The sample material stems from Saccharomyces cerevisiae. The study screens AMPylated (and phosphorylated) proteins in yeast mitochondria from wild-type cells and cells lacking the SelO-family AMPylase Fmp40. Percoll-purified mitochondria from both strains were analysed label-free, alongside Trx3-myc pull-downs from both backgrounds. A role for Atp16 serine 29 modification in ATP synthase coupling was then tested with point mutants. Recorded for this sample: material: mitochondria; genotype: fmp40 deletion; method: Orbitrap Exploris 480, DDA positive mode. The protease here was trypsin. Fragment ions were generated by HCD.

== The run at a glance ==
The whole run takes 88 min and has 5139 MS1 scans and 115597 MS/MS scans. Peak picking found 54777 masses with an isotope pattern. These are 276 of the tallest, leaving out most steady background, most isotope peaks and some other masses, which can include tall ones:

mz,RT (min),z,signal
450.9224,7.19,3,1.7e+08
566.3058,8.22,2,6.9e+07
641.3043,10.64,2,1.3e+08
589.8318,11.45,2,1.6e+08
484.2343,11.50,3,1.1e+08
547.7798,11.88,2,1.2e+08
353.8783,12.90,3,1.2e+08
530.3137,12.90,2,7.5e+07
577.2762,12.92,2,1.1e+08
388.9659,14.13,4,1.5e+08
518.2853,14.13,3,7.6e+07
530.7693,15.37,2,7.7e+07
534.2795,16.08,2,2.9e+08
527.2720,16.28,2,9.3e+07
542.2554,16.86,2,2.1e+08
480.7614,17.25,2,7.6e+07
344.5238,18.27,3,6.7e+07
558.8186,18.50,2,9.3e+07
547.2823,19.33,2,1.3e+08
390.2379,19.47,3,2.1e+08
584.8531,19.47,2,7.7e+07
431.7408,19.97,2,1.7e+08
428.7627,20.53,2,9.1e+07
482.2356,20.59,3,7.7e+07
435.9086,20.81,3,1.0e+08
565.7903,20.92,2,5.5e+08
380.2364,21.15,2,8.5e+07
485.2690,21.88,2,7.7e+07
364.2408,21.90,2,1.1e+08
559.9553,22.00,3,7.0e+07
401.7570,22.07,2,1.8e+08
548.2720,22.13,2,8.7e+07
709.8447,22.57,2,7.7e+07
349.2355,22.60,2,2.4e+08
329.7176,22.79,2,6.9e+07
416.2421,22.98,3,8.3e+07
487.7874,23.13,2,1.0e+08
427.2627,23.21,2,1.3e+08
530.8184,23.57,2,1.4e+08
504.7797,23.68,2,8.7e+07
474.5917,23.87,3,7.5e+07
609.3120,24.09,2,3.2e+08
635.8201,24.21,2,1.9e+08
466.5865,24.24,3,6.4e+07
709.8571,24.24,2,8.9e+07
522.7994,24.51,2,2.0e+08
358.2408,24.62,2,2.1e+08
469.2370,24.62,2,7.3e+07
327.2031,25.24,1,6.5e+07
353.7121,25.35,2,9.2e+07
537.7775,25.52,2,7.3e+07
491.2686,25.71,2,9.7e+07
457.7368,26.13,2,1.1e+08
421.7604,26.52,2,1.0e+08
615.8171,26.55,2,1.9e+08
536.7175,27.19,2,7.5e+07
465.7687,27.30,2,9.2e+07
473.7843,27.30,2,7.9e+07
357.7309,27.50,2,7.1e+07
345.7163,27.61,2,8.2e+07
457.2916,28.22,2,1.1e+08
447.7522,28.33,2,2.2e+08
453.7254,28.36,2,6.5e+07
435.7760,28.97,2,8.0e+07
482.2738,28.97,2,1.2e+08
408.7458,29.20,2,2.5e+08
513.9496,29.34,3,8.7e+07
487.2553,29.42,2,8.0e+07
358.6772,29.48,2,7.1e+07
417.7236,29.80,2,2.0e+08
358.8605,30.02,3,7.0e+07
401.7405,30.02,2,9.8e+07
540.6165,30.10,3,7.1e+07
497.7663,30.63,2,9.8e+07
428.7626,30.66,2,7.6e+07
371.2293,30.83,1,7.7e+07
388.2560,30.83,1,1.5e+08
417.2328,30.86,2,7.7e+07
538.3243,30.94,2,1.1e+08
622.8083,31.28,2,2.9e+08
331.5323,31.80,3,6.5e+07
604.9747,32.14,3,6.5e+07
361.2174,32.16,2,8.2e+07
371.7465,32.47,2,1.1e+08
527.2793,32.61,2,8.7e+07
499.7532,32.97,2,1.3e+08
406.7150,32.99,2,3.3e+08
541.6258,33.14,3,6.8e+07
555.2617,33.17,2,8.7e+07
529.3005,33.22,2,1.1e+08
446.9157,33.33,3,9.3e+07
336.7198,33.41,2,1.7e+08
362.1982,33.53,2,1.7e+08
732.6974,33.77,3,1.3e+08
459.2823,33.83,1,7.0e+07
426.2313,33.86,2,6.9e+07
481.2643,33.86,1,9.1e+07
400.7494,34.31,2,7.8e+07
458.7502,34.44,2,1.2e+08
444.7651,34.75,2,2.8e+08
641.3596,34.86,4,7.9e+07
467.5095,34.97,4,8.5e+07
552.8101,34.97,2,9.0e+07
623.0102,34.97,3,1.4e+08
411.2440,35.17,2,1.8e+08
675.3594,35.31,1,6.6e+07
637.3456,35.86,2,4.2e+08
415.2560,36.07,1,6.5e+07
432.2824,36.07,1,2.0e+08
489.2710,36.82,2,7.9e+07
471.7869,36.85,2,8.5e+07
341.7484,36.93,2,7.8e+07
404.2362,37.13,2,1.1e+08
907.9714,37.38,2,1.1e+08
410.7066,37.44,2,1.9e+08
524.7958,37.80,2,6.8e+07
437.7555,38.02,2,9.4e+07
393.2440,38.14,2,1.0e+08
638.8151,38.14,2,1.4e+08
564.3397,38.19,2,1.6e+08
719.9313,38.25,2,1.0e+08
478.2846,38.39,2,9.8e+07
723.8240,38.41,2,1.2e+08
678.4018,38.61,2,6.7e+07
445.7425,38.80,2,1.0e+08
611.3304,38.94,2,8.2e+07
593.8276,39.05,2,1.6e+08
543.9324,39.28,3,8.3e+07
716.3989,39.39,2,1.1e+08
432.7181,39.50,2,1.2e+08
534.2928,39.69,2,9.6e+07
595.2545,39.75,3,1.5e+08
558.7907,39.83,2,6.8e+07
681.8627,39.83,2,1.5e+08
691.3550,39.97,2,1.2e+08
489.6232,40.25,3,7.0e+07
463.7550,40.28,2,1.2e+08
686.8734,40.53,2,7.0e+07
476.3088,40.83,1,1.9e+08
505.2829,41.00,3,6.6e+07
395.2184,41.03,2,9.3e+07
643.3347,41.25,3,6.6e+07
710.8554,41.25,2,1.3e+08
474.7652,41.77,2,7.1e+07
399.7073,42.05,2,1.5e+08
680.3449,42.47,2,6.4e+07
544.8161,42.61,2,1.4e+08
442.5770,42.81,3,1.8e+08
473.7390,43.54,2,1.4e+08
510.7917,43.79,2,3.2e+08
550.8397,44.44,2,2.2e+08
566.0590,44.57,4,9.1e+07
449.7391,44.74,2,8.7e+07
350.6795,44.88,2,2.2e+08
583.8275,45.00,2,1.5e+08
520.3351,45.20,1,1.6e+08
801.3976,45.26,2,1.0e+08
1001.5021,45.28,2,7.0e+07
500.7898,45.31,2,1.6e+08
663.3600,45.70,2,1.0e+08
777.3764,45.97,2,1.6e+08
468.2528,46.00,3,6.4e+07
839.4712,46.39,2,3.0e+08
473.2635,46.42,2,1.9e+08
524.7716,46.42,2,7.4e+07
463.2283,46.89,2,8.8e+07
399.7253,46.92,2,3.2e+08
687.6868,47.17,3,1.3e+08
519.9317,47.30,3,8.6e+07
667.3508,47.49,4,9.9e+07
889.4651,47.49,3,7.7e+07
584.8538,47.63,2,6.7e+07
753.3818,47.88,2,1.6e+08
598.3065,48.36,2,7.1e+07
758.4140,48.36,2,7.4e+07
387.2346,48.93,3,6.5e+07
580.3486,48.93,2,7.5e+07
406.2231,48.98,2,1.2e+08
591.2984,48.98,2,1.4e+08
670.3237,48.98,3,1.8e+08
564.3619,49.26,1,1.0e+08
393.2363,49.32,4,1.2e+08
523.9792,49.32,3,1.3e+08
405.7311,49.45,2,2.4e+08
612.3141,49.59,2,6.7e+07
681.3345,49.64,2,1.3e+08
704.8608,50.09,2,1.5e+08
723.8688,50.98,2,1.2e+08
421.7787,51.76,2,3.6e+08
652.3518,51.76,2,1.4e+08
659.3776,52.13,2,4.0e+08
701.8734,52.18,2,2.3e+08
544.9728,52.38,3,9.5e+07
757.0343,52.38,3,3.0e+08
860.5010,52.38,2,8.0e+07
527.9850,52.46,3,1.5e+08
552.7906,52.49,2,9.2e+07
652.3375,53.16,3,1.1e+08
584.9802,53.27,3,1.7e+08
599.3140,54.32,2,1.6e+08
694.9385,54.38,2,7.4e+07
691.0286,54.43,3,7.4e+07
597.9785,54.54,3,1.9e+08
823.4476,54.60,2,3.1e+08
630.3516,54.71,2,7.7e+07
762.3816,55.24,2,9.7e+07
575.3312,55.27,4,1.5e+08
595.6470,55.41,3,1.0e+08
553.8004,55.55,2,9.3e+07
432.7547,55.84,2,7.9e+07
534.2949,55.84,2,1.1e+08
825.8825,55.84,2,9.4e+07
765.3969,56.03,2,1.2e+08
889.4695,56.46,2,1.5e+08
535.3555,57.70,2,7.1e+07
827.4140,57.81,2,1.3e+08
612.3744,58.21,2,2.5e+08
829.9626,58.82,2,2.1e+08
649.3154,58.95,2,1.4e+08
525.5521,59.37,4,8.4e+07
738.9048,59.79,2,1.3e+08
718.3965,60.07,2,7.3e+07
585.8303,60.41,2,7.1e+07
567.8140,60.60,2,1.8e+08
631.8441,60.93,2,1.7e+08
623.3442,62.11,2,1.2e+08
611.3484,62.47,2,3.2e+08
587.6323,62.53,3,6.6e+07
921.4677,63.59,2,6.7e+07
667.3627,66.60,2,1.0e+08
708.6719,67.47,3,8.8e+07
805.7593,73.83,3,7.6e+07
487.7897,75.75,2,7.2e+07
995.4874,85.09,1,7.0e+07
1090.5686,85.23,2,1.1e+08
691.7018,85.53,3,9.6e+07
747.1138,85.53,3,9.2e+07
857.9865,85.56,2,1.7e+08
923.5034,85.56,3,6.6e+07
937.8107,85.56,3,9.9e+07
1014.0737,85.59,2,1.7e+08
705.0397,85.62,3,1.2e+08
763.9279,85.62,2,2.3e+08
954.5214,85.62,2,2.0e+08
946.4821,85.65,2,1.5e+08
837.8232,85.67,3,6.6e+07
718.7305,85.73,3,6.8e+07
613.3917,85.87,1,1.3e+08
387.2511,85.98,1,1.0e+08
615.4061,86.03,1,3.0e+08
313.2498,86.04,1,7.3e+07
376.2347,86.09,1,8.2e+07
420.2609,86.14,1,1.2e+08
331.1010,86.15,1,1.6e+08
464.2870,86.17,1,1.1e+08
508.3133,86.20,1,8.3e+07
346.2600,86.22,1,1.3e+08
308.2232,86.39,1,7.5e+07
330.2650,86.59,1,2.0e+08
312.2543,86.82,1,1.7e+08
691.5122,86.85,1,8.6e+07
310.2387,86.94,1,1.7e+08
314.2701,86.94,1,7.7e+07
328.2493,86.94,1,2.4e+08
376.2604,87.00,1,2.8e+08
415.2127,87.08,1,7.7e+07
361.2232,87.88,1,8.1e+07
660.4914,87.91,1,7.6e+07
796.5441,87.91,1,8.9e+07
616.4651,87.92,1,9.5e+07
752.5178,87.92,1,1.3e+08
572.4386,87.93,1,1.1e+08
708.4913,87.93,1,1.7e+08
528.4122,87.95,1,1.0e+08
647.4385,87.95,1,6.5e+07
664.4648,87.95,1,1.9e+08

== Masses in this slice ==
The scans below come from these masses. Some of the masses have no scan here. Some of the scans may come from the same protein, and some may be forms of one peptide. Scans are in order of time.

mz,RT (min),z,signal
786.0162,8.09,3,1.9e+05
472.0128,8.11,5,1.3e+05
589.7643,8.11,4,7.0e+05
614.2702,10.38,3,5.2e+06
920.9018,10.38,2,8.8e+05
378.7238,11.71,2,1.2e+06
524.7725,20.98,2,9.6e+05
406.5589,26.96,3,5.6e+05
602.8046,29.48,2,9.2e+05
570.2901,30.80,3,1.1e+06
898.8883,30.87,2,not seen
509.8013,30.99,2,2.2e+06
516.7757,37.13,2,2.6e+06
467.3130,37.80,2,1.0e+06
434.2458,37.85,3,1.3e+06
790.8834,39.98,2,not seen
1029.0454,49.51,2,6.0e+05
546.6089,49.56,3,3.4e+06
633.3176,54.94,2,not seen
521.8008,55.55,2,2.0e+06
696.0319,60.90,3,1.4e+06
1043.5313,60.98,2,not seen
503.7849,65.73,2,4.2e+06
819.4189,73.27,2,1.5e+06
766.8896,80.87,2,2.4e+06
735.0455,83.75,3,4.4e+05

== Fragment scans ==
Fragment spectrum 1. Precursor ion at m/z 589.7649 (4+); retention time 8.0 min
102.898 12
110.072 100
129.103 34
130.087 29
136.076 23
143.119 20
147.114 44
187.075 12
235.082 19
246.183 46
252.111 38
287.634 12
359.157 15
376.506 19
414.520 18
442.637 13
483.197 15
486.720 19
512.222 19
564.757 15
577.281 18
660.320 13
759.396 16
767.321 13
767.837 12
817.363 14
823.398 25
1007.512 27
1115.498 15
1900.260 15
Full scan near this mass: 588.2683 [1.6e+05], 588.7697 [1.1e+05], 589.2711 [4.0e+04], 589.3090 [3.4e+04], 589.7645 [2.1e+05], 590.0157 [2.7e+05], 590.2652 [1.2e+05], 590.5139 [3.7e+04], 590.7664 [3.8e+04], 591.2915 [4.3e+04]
Sequence: NHGSSPHSSVHNYEVM[Oxidation]SEDVK (prob. 90%)
Source protein: Probable alcohol acetyltransferase (IMO32, P53219)
Annotated peaks: 110.072 H immonium | 129.103 y1-H2O | 130.087 y1-NH3 | 136.076 Y immonium | 147.114 y1 | 235.082 b2-NH3 | 246.183 y2 | 252.111 b2 | 359.157 b7²⁺ | 376.506 b11³⁺ | 414.520 b12³⁺ | 483.197 b5 | 486.720 b10-H2O²⁺ | 577.281 y5 | 660.320 y6-CH4SO | 759.396 y7-CH4SO | 767.321 b14²⁺ | 767.837 y13-H2O²⁺ | 823.398 y7 | 1115.498 y9

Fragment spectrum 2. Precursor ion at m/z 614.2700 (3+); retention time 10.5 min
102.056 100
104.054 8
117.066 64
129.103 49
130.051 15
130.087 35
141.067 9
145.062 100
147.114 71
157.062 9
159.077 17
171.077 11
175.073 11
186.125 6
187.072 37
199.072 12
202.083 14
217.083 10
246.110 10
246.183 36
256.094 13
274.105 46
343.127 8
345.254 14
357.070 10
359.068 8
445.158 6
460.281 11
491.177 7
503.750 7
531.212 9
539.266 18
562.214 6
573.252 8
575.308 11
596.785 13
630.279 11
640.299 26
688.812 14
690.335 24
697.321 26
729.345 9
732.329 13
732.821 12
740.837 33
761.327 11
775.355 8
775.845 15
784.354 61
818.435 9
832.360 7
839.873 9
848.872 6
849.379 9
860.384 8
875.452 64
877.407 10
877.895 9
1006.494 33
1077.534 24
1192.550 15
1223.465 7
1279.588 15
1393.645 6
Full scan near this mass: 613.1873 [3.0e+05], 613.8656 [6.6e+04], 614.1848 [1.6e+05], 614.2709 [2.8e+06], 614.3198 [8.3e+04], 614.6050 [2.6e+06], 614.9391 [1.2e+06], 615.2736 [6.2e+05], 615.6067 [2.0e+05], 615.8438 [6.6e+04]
Sequence: SGESSNSDAMGKDDDVVK (prob. 99%)
Source protein: Uncharacterized protein YOR020W-A (YOR020W-A, Q3E824)
Annotated peaks: 102.056 E immonium | 104.054 M immonium | 117.066 a2 | 129.103 y1-H2O | 130.087 y1-NH3 | 145.062 b2 | 147.114 y1 | 157.062 internal SS-H2O | 159.077 internal GE-CO | 175.073 internal SS | 186.125 internal GK | 187.072 internal GE | 199.072 internal ES-H2O | 202.083 internal SN | 217.083 internal ES | 246.110 a3 | 246.183 y2 | 256.094 b3-H2O | 274.105 b3 | 343.127 b4-H2O | 345.254 y3 | 445.158 internal DDDV | 460.281 y4 | 503.750 y9²⁺ | 539.266 y10²⁺ | 562.214 b6 | 575.308 y5 | 596.785 y11²⁺ | 640.299 y12²⁺ | 688.812 y13-NH3²⁺ | 690.335 y6 | 697.321 y13²⁺ | 732.329 y14-NH3²⁺ | 740.837 y14²⁺ | 775.355 y15-H2O²⁺ | 775.845 y15-NH3²⁺ | 784.354 y15²⁺ | 818.435 y7 | 839.873 y16-H2O²⁺ | 848.872 y16²⁺ | 849.379 y16²⁺ 13C | 875.452 y8 | 1006.494 y9 | 1077.534 y10 | 1192.550 y11 | 1279.588 y12 | 1393.645 y13

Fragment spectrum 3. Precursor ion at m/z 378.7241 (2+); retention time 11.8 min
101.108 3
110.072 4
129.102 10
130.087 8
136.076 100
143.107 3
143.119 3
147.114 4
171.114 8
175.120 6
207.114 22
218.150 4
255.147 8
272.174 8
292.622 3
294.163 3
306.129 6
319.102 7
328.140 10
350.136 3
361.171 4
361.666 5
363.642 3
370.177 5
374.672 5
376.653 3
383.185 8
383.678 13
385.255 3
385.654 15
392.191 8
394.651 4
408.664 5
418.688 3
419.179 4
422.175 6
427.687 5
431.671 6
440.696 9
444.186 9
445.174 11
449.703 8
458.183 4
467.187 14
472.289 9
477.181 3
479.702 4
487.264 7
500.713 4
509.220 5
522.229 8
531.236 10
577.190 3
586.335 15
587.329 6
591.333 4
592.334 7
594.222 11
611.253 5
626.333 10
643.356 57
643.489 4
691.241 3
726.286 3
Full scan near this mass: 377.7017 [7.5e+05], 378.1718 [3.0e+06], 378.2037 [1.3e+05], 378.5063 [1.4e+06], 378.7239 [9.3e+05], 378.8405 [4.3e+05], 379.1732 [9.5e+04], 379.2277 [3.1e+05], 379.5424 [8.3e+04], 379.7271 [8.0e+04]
Sequence: IGNSIPR (prob. 99%)
Source protein: Protein AFG1 (AFG1, P32317)
Annotated peaks: 143.119 a2 | 171.114 b2 | 175.120 y1 | 255.147 y2-NH3 | 272.174 y2 | 385.255 y3 | 472.289 y4 | 586.335 y5 | 626.333 y6-NH3 | 643.356 y6

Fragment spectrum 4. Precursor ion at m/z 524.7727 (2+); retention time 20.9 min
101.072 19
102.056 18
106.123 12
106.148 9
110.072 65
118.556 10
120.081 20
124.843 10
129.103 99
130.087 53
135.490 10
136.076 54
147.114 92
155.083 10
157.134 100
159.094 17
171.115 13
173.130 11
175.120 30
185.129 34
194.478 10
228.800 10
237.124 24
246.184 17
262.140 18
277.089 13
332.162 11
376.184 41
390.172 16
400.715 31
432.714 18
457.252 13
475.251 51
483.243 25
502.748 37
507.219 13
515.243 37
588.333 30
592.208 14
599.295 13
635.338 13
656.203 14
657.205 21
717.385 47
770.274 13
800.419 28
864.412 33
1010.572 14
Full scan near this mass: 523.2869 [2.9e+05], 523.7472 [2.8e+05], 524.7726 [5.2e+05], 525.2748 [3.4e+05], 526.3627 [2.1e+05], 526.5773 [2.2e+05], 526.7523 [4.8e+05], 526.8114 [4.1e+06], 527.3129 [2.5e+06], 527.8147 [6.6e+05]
Sequence: ALM[Oxidation]EIVNDK (prob. 99%)
Source protein: Probable alcohol acetyltransferase (IMO32, P53219)
Annotated peaks: 102.056 E immonium | 129.103 y1-H2O | 130.087 y1-NH3 | 147.114 y1 | 157.134 a2 | 185.129 b2 | 262.140 y2 | 277.089 internal M[Oxidation]E | 332.162 b3 | 376.184 y3 | 390.172 internal LM[Oxidation]E | 400.715 y7-CH4SO²⁺ | 432.714 y7²⁺ | 475.251 y4 | 588.333 y5 | 717.385 y6 | 800.419 y7-CH4SO | 864.412 y7

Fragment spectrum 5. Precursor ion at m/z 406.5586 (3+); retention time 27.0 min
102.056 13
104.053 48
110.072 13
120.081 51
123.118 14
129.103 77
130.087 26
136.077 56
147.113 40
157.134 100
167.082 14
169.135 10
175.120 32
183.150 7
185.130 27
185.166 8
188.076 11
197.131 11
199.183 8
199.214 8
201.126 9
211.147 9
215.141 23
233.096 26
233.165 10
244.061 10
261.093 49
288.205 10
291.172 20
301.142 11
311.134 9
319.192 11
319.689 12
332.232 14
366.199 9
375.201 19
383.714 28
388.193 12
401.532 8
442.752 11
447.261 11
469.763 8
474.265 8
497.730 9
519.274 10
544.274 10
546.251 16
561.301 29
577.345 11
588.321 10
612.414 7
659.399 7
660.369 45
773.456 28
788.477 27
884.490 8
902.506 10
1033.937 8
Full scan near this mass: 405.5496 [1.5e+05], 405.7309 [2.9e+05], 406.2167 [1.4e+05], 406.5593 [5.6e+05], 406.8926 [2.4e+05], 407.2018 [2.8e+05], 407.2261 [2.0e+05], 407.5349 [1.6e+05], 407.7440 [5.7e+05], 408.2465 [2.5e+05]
Sequence: ALMEIVNDKGK (prob. 99%)
Source protein: Probable alcohol acetyltransferase (IMO32, P53219)
Annotated peaks: 102.056 E immonium | 104.053 M immonium | 129.103 y1-H2O | 130.087 y1-NH3 | 147.113 y1 | 157.134 a2 | 185.130 b2 | 332.232 y3 | 442.752 y8-H2O²⁺ | 447.261 y4 | 544.274 y5-NH3 | 561.301 y5 | 660.369 y6 | 773.456 y7 | 884.490 y8-H2O | 902.506 y8

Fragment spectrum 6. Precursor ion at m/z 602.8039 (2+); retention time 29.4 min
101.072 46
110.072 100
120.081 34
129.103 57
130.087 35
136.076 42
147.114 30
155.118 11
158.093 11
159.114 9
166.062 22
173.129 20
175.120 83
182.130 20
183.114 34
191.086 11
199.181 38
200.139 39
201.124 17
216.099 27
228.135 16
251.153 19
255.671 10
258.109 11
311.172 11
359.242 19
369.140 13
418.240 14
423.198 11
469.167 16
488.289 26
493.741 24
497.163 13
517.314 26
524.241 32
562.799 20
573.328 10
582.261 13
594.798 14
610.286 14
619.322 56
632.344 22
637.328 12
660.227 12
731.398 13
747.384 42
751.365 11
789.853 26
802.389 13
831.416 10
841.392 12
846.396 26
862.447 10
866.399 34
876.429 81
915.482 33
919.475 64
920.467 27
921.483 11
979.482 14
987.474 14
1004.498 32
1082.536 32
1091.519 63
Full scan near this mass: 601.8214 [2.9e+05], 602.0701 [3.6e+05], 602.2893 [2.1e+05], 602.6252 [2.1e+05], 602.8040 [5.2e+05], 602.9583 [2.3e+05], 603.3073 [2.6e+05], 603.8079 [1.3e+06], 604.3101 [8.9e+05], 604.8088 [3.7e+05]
Sequence: ISQEQMEALR (prob. 99%)
Source protein: Required for respiratory growth protein 9, mitochondrial (RRG9, P40156)
Annotated peaks: 101.072 Q immonium | 158.093 y1-NH3 | 173.129 a2 | 175.120 y1 | 183.114 b2-H2O | 201.124 b2 | 311.172 b3-H2O | 359.242 y3 | 488.289 y4 | 493.741 y8-H2O²⁺ | 619.322 y5 | 747.384 y6 | 876.429 y7 | 1004.498 y8 | 1091.519 y9

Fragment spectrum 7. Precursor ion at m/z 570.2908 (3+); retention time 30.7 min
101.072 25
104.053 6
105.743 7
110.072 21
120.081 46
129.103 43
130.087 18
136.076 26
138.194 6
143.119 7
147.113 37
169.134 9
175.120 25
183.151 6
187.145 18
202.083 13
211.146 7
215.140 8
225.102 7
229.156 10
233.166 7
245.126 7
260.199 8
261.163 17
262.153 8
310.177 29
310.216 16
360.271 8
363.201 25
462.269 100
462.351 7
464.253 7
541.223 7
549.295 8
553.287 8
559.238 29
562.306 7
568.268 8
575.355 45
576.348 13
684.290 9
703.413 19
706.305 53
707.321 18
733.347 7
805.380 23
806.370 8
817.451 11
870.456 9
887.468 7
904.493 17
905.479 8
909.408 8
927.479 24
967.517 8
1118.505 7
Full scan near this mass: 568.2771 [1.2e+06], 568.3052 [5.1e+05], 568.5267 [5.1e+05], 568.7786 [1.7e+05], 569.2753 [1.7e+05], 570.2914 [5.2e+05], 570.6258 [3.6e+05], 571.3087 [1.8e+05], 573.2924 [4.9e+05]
Sequence: KEDADFVSNQIVTSR (prob. 99%)
Source protein: Required for respiratory growth protein 9, mitochondrial (RRG9, P40156)
Annotated peaks: 101.072 Q immonium | 120.081 F immonium | 175.120 y1 | 202.083 internal SN | 245.126 y2-NH3 | 262.153 y2 | 363.201 y3 | 462.269 y4 | 541.223 b5-H2O | 559.238 b5 | 575.355 y5 | 703.413 y6 | 706.305 b6 | 805.380 b7 | 817.451 y7 | 887.468 y8-NH3 | 904.493 y8

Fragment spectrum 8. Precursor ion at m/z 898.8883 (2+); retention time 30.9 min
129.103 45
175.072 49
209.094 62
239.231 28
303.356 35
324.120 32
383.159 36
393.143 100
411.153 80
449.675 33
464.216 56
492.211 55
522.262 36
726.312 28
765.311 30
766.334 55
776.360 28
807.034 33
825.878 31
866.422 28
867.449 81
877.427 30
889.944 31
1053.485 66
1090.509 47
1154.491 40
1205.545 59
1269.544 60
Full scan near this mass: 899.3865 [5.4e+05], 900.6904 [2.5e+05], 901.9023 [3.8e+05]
Sequence: EPDSVDTGMVDEM[Oxidation]VEK (prob. 90%)
Source protein: Protein AFG1 (AFG1, P32317)
Annotated peaks: 129.103 y1-H2O | 209.094 b2-H2O | 324.120 b3-H2O | 411.153 b4-H2O | 522.262 y4 | 766.334 y6 | 1090.509 y10-CH4SO | 1154.491 y10 | 1269.544 y11

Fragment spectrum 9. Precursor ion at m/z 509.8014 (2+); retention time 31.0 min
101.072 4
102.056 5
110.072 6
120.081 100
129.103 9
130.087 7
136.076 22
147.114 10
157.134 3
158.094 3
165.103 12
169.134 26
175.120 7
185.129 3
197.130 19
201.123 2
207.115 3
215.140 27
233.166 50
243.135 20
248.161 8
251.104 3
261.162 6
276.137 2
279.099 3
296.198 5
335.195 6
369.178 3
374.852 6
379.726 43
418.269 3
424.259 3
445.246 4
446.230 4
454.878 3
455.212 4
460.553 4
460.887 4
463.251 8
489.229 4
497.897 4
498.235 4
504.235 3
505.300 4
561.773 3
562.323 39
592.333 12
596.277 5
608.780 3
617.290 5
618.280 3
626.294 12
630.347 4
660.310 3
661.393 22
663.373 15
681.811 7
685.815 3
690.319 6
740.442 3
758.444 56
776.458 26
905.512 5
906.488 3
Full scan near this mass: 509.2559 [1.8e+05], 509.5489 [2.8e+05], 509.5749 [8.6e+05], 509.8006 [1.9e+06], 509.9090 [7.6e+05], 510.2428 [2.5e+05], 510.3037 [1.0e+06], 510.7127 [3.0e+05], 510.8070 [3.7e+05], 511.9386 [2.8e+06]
Sequence: FIPVVQSTK (prob. 99%)
Source protein: RNA exonuclease NGL1 (NGL1, Q08213)
Annotated peaks: 101.072 Q immonium | 120.081 F immonium | 129.103 y1-H2O | 130.087 y1-NH3 | 147.114 y1 | 169.134 internal PV-CO | 197.130 internal PV | 233.166 a2 | 248.161 y2 | 261.162 b2 | 296.198 internal PVV | 335.195 y3 | 379.726 y7²⁺ | 424.259 internal PVVQ | 445.246 y4-H2O | 446.230 y4-NH3 | 463.251 y4 | 562.323 y5 | 661.393 y6 | 740.442 y7-H2O | 758.444 y7
Likely also present: LELASSGLTK (2+), giving 243.135 b2 | 418.269 y4 | 505.300 y5 | 592.333 y6 | 663.373 y7 | 776.458 y8

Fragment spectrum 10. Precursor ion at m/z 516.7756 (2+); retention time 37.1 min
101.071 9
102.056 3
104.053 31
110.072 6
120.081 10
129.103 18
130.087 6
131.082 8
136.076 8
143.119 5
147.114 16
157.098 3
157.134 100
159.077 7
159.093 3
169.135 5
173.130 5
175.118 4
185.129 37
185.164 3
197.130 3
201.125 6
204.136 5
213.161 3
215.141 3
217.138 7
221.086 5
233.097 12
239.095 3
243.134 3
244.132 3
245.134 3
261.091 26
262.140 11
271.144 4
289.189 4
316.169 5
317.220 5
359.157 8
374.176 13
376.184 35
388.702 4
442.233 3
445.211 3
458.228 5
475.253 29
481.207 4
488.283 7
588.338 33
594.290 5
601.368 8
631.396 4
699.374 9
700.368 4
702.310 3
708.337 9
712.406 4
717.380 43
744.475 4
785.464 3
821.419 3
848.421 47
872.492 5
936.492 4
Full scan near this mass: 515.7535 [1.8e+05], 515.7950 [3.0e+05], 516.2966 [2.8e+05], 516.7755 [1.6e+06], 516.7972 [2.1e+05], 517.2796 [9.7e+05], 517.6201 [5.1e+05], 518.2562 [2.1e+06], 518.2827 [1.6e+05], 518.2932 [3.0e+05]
Compared with scan 4, this peptide measures about 15.99 Da lighter. The peaks in common include scan 4's b2, y1, y2, y3, y4, y5 and y6. Shifted by that mass: scan 4's b3 to 316.169, y7 to 848.421.
Sequence: ALMEIVNDK (prob. 99%)
Source protein: Probable alcohol acetyltransferase (IMO32, P53219)
Annotated peaks: 102.056 E immonium | 104.053 M immonium | 129.103 y1-H2O | 130.087 y1-NH3 | 147.114 y1 | 157.134 a2 | 185.129 b2 | 185.164 internal IV-CO | 213.161 internal IV | 215.141 internal EI-CO | 217.138 internal LM-CO | 233.097 internal ME-CO | 243.134 internal EI | 244.132 y2-H2O | 245.134 internal LM | 261.091 internal ME | 262.140 y2 | 316.169 b3 | 359.157 y3-NH3 | 374.176 internal LME | 376.184 y3 | 442.233 internal IVND | 445.211 b4 | 458.228 y4-NH3 | 475.253 y4 | 588.338 y5 | 699.374 y6-H2O | 717.380 y6 | 848.421 y7
Likely also present: IDHDLNLQLAQAAK (3+), giving 289.189 y3 | 481.207 b4 | 488.283 y5 | 594.290 b5 | 601.368 y6 | 708.337 b6 | 821.419 b7

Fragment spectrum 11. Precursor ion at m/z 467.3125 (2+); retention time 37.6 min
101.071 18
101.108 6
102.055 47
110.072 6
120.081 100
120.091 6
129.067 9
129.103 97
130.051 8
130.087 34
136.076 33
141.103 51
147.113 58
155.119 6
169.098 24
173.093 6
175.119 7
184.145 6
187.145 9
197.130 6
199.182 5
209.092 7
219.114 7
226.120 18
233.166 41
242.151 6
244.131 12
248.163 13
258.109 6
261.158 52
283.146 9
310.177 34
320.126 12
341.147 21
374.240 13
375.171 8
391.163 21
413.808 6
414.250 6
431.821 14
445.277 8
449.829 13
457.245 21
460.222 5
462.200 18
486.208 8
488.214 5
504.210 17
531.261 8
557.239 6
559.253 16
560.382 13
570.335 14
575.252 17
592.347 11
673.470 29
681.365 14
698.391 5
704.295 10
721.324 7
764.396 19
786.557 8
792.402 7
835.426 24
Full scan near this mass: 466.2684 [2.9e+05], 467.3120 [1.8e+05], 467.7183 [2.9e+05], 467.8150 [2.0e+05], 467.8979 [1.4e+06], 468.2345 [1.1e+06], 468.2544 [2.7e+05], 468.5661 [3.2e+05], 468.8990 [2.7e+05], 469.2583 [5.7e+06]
Sequence: FLLTALKK (prob. 95%)
Source protein: Probable alcohol acetyltransferase (IMO32, P53219)
Annotated peaks: 101.108 K immonium | 120.081 F immonium | 129.103 y1-H2O | 130.087 y1-NH3 | 147.113 y1 | 233.166 a2 | 261.158 b2 | 374.240 b3 | 560.382 y5 | 673.470 y6 | 786.557 y7

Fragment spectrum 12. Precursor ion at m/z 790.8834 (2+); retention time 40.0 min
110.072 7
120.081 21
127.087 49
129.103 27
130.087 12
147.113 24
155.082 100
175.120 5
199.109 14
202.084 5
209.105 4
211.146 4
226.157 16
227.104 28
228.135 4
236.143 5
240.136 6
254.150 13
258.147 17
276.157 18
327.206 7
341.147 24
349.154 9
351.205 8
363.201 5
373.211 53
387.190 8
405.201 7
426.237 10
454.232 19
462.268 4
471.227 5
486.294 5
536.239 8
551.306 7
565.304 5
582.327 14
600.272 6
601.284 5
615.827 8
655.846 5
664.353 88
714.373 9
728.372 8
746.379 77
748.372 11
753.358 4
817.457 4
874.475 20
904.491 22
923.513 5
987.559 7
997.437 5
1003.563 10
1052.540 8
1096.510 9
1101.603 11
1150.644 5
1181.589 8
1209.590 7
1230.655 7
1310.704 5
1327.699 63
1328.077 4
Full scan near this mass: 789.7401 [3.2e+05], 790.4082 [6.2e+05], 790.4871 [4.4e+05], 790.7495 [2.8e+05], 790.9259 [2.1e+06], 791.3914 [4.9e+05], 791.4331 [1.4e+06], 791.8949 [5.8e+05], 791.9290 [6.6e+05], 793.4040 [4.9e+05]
Compared with scan 7, this peptide measures about 128.10 Da lighter. Recurring here: that scan's y1, y3, y4, y7 and y8.
Sequence: EDADFVSNQIVTSR (prob. 90%)
Source protein: Required for respiratory growth protein 9, mitochondrial (RRG9, P40156)
Annotated peaks: 120.081 F immonium | 175.120 y1 | 363.201 y3 | 462.268 y4 | 817.457 y7 | 904.491 y8 | 1003.563 y9
Likely also present: GPVPENLKPLMEEK (2+), giving 147.113 y1 | 155.082 b2 | 254.150 b3 | 276.157 y2 | 351.205 b4 | 405.201 y3 | 536.239 y4 | 746.379 y6 | 874.475 y7 | 987.559 y8 | 1101.603 y9 | 1230.655 y10 | 1327.699 y11

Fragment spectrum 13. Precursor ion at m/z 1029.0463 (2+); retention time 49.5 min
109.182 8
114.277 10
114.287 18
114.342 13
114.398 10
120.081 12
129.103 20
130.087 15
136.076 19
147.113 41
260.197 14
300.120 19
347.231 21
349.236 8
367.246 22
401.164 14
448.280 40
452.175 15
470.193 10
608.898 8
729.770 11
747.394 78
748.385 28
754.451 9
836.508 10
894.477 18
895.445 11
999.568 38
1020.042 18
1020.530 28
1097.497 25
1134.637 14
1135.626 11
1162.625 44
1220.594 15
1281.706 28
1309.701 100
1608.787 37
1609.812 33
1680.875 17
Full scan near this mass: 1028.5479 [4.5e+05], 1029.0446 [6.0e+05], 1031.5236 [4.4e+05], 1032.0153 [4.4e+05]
Sequence: IPRPVSSVYYFPSDTSIK with an M+1 precursor (prob. 99%)
Source protein: Protein AFG1 (AFG1, P32317)
Annotated peaks: 120.081 F immonium | 129.103 y1-H2O | 130.087 y1-NH3 | 136.076 Y immonium | 147.113 y1 | 260.197 y2 | 300.120 internal PSD | 347.231 y3 | 349.236 b3-H2O | 367.246 b3 | 448.280 y4 | 747.394 y7 | 836.508 b8 | 894.477 y8 | 999.568 b9 | 1020.042 precursor-NH3²⁺ | 1134.637 a10 | 1162.625 b10 | 1220.594 y10 | 1281.706 a11 | 1309.701 b11 | 1608.787 b14

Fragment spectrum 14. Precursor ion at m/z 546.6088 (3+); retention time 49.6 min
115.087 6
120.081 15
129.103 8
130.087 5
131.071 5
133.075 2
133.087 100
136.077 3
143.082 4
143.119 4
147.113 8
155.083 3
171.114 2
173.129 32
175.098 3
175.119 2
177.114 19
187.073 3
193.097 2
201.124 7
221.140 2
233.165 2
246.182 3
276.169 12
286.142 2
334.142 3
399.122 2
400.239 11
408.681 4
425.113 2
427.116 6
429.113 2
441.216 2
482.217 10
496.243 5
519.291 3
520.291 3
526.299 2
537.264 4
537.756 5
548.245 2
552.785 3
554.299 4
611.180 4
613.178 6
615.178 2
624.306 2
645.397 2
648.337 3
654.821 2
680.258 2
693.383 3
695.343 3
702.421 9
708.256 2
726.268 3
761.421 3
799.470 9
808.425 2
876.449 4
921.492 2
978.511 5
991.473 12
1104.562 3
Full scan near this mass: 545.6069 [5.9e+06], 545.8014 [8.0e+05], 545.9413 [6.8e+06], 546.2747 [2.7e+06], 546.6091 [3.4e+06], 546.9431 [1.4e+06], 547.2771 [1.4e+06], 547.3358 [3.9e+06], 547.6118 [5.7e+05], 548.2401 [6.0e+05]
Sequence: SIEGFLN[Deamidated]DLEKDTR (prob. 99%)
Source protein: Uncharacterized protein YOR020W-A (YOR020W-A, Q3E824)
Annotated peaks: 120.081 F immonium | 173.129 a2 | 175.119 y1 | 201.124 b2 | 276.169 y2 | 334.142 internal EGF | 496.243 y8²⁺ | 519.291 y4 | 552.785 y9²⁺ | 624.306 b11²⁺ | 648.337 y5 | 654.821 y11²⁺ | 761.421 y6 | 876.449 y7 | 991.473 y8 | 1104.562 y9

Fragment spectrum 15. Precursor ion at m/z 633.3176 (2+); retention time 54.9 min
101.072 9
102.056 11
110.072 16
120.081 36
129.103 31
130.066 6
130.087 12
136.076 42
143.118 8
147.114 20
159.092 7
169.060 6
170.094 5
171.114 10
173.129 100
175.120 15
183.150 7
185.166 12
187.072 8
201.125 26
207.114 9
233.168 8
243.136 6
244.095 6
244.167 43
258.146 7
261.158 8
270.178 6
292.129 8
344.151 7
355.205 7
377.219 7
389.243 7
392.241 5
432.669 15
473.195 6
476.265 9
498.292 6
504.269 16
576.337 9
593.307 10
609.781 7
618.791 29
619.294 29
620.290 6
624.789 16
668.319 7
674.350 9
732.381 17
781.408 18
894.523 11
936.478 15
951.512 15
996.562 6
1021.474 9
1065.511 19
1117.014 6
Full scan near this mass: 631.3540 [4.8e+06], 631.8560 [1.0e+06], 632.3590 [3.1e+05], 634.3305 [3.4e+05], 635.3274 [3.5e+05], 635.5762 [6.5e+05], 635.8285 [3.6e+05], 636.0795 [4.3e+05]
Relative to scan 14, the neutral mass is about 372.18 Da lighter. Recurring here: scan 14's b2. Moved by the same mass: scan 14's y6 to 389.243 (y3 here), y7 to 504.269 (y4 here), y8 to 619.294 (y5 here), y9 to 732.381 (y6 here).
Sequence: SIEGFLN[Deamidated]DLEK (prob. 99%)
Source protein: Uncharacterized protein YOR020W-A (YOR020W-A, Q3E824)
Annotated peaks: 102.056 E immonium | 120.081 F immonium | 129.103 y1-H2O | 130.087 y1-NH3 | 147.114 y1 | 173.129 a2 | 201.125 b2 | 258.146 y2-H2O | 389.243 y3 | 504.269 y4 | 619.294 y5 | 732.381 y6 | 936.478 y8 | 1065.511 y9

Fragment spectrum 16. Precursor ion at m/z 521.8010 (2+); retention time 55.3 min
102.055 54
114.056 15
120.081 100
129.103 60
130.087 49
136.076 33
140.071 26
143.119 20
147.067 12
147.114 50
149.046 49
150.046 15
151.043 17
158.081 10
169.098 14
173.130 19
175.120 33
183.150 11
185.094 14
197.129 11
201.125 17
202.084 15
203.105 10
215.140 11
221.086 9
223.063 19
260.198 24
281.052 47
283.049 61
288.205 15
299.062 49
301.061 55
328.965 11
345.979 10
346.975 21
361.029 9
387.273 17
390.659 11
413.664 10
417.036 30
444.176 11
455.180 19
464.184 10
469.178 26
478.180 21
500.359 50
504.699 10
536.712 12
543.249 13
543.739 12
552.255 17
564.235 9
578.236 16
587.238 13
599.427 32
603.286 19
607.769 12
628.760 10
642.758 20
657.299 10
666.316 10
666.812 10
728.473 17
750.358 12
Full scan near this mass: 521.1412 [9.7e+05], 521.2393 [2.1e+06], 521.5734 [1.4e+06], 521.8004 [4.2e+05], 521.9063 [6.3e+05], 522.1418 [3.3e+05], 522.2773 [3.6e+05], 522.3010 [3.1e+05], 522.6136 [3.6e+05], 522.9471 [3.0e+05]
Sequence: [Acetyl]-ASNEVLVLR (prob. 90%)
Source protein: Small ribosomal subunit protein RACK1 (ASC1, P38011)
Annotated peaks: 102.055 E immonium | 114.056 b1 | 175.120 y1 | 288.205 y2 | 387.273 y3 | 444.176 b4 | 500.359 y4 | 543.249 b5 | 599.427 y5 | 728.473 y6

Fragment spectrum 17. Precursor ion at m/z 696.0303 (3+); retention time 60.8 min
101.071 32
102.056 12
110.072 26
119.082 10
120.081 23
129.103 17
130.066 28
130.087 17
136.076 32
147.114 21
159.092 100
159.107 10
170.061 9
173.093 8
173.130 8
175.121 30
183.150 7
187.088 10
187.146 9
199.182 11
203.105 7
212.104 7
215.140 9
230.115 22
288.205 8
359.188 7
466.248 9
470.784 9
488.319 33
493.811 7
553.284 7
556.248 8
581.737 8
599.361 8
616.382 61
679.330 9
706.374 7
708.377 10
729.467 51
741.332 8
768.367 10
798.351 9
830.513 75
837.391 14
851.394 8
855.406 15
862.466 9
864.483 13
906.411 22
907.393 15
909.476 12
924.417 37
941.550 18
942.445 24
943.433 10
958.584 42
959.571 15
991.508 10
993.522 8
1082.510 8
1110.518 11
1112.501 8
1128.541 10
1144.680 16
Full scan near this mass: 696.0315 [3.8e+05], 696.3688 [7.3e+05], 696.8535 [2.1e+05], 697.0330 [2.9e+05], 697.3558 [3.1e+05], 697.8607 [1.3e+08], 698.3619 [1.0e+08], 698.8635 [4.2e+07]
Sequence: TQVHSTNSSWQTLQSILR (prob. 99%)
Source protein: Putative mitochondrial carrier protein PET8 (PET8, P38921)
Annotated peaks: 101.071 Q immonium | 110.072 H immonium | 159.092 W immonium | 175.121 y1 | 187.146 internal TL-CO | 212.104 b2-H2O | 215.140 internal TL | 230.115 b2 | 288.205 y2 | 466.248 b4 | 470.784 y8-H2O²⁺ | 488.319 y4 | 553.284 b5 | 556.248 b10-NH3²⁺ | 599.361 y5-NH3 | 616.382 y5 | 708.377 y12-NH3²⁺ | 729.467 y6 | 768.367 b7 | 830.513 y7 | 837.391 b8-H2O | 855.406 b8 | 924.417 b9-H2O | 941.550 y8-NH3 | 942.445 b9 | 958.584 y8 | 1110.518 b10-H2O

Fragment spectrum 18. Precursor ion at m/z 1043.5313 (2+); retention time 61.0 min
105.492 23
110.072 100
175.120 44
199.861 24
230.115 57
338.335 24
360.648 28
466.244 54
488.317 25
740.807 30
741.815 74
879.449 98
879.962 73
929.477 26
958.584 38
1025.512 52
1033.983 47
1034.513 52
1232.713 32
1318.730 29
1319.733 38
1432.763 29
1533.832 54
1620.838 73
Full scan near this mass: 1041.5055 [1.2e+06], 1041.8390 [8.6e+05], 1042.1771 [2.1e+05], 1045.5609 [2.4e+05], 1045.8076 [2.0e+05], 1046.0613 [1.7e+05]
The same neutral mass as scan 17, at another charge and at about the same time. Shared peaks include scan 17's b2, b4, y1, y4 and y8.
Sequence: TQVHSTNSSWQTLQSILR (prob. 90%)
Source protein: Putative mitochondrial carrier protein PET8 (PET8, P38921)
Annotated peaks: 110.072 H immonium | 175.120 y1 | 230.115 b2 | 466.244 b4 | 488.317 y4 | 879.449 y15²⁺ | 958.584 y8 | 1034.513 precursor-H2O²⁺ | 1318.730 y11 | 1319.733 y11 13C | 1432.763 y12 | 1533.832 y13 | 1620.838 y14

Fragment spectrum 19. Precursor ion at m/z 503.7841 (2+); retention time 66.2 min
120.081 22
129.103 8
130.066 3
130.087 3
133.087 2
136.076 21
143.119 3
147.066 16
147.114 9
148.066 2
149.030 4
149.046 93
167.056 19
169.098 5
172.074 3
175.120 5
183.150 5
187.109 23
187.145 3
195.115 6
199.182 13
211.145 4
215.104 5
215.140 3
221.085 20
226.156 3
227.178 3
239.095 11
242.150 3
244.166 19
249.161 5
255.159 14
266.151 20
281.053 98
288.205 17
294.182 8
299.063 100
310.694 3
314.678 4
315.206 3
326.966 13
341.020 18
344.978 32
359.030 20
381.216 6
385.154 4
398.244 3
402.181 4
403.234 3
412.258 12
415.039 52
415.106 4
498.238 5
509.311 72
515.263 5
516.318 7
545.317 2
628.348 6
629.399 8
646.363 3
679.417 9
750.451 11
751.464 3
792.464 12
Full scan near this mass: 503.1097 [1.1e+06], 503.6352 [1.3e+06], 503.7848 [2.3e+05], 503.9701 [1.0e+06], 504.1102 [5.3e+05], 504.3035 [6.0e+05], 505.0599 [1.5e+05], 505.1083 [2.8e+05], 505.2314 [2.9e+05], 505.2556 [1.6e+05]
Sequence: DVYLLDLR (prob. 90%)
Source protein: Probable alcohol acetyltransferase (IMO32, P53219)
Annotated peaks: 136.076 Y immonium | 175.120 y1 | 187.109 a2 | 215.104 b2 | 288.205 y2 | 315.206 y5²⁺ | 403.234 y3 | 516.318 y4 | 629.399 y5 | 792.464 y6

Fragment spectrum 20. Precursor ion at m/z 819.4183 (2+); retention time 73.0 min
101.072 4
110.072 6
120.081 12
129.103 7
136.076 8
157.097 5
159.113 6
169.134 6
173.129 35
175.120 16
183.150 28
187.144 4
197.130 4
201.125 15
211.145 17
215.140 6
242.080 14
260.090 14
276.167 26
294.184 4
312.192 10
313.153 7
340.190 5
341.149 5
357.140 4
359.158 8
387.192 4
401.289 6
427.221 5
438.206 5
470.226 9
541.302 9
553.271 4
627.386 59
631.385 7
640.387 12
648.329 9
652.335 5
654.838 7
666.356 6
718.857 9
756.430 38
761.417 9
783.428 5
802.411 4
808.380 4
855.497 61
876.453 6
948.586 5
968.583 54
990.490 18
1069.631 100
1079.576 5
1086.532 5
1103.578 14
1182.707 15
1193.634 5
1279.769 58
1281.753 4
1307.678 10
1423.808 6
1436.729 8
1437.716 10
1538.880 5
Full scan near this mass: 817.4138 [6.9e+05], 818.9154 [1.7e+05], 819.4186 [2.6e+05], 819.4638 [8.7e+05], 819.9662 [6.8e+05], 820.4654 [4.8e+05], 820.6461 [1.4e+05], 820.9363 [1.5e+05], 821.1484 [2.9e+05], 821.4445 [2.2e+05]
Sequence: SIEGFLNDLEKDTR with an M+1 precursor (prob. 99%)
Source protein: Uncharacterized protein YOR020W-A (YOR020W-A, Q3E824)
Annotated peaks: 120.081 F immonium | 173.129 a2 | 175.120 y1 | 201.125 b2 | 276.167 y2 | 387.192 b4 | 648.329 y5 | 718.857 y12²⁺ | 761.417 y6 | 876.453 y7 | 990.490 y8 | 1086.532 y9-NH3 | 1103.578 y9 | 1307.678 y11 | 1436.729 y12

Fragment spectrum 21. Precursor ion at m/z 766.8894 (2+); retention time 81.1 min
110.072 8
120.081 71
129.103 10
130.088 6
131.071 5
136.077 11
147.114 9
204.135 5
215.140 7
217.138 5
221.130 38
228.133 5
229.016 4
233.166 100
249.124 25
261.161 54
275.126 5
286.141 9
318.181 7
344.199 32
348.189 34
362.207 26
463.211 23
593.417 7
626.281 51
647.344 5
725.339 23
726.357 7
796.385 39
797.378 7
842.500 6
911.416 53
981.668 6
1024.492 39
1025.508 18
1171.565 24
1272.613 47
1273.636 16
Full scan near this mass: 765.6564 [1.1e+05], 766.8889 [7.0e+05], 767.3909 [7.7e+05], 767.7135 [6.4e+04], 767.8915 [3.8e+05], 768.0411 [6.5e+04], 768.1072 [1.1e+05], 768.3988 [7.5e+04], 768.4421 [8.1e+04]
Sequence: FITFLDAVYDSGGK (prob. 99%)
Source protein: Protein AFG1 (AFG1, P32317)
Annotated peaks: 120.081 F immonium | 129.103 y1-H2O | 130.088 y1-NH3 | 136.077 Y immonium | 147.114 y1 | 204.135 y2 | 215.140 internal IT | 221.130 internal TF-CO | 233.166 a2 | 249.124 internal TF | 261.161 b2 | 286.141 internal DAV | 344.199 b3-H2O | 348.189 y4 | 362.207 b3 | 463.211 y5 | 626.281 y6 | 725.339 y7 | 796.385 y8 | 911.416 y9 | 1024.492 y10 | 1171.565 y11 | 1272.613 b11

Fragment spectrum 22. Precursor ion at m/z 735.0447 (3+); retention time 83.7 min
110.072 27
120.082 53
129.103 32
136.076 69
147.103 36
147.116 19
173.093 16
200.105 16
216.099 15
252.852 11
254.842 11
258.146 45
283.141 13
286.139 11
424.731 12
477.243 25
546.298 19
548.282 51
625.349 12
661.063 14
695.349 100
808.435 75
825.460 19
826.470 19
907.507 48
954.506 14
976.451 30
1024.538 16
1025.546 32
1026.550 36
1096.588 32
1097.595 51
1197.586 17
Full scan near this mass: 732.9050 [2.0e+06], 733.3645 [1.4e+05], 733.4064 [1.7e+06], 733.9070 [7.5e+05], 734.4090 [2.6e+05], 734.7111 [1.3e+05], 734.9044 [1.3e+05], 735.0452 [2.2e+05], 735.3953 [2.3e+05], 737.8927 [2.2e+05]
Sequence: LM[Oxidation]TALLSDDYGVVLFATSNR with an M+1 precursor (prob. 90%)
Source protein: Protein AFG1 (AFG1, P32317)
Annotated peaks: 120.082 F immonium | 136.076 Y immonium | 173.093 internal TA | 477.243 y4 | 546.298 b5 | 548.282 y5 | 695.349 y6 | 808.435 y7 | 907.507 y8

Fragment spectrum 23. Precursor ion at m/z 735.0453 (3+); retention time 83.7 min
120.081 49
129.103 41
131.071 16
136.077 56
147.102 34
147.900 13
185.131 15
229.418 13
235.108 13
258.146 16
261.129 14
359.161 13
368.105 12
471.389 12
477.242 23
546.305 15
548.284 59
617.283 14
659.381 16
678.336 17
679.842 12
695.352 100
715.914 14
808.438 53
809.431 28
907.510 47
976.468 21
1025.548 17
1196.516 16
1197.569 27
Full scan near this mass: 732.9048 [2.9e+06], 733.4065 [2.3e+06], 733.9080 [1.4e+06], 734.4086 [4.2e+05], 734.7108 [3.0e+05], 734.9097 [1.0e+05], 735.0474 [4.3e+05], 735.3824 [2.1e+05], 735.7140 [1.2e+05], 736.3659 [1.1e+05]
Sequence: LM[Oxidation]TALLSDDYGVVLFATSNR with an M+1 precursor (prob. 90%)
Source protein: Protein AFG1 (AFG1, P32317)
Annotated peaks: 120.081 F immonium | 136.077 Y immonium | 185.131 internal AL | 261.129 b2 | 359.161 y3-NH3 | 477.242 y4 | 546.305 b5 | 548.284 y5 | 659.381 b6 | 678.336 y6-NH3 | 695.352 y6 | 808.438 y7 | 907.510 y8 | 976.468 b9

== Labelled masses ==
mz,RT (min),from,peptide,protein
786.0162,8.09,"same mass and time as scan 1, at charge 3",NHGSSPHSSVHNYEVM[Oxidation]SEDVK,IMO32
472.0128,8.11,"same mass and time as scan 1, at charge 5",NHGSSPHSSVHNYEVM[Oxidation]SEDVK,IMO32
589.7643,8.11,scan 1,NHGSSPHSSVHNYEVM[Oxidation]SEDVK,IMO32
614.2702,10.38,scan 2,SGESSNSDAMGKDDDVVK,YOR020W-A
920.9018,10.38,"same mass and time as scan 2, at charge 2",SGESSNSDAMGKDDDVVK,YOR020W-A
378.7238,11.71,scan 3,IGNSIPR,AFG1
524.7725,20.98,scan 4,ALM[Oxidation]EIVNDK,IMO32
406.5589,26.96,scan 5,ALMEIVNDKGK,IMO32
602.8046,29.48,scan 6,ISQEQMEALR,RRG9
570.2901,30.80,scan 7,KEDADFVSNQIVTSR,RRG9
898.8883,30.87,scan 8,EPDSVDTGMVDEM[Oxidation]VEK,AFG1
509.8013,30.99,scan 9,FIPVVQSTK,NGL1
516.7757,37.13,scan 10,ALMEIVNDK,IMO32
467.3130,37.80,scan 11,FLLTALKK,IMO32
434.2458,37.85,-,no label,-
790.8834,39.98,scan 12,EDADFVSNQIVTSR,RRG9
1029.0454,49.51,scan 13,IPRPVSSVYYFPSDTSIK with an M+1 precursor,AFG1
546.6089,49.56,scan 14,SIEGFLN[Deamidated]DLEKDTR,YOR020W-A
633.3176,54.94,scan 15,SIEGFLN[Deamidated]DLEK,YOR020W-A
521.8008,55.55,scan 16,[Acetyl]-ASNEVLVLR,ASC1
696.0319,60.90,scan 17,TQVHSTNSSWQTLQSILR,PET8
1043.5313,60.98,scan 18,TQVHSTNSSWQTLQSILR,PET8
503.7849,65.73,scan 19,DVYLLDLR,IMO32
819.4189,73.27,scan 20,SIEGFLNDLEKDTR with an M+1 precursor,YOR020W-A
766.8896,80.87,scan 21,FITFLDAVYDSGGK,AFG1
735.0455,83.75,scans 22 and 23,LM[Oxidation]TALLSDDYGVVLFATSNR with an M+1 precursor,AFG1

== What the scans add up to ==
- Scans 1, 4, 5, 10, 11 and 19: 5 peptides of Probable alcohol acetyltransferase (IMO32, P53219). These scans cover residues 104-132, 194-204 and 229-236 of its 342 residues.
- Scans 2, 14, 15 and 20: 3 peptides of Uncharacterized protein YOR020W-A (YOR020W-A, Q3E824). These scans cover residues 53-84 of its 90 residues.
- Scans 3, 8, 13, 21, 22 and 23: 5 peptides of Protein AFG1 (AFG1, P32317). These scans cover residues 114-120, 221-240, 280-297, 406-419 and 450-465 of its 509 residues.
- Scans 6, 7 and 12: 3 peptides of Required for respiratory growth protein 9, mitochondrial (RRG9, P40156). These scans cover residues 81-90 and 151-165 of its 214 residues.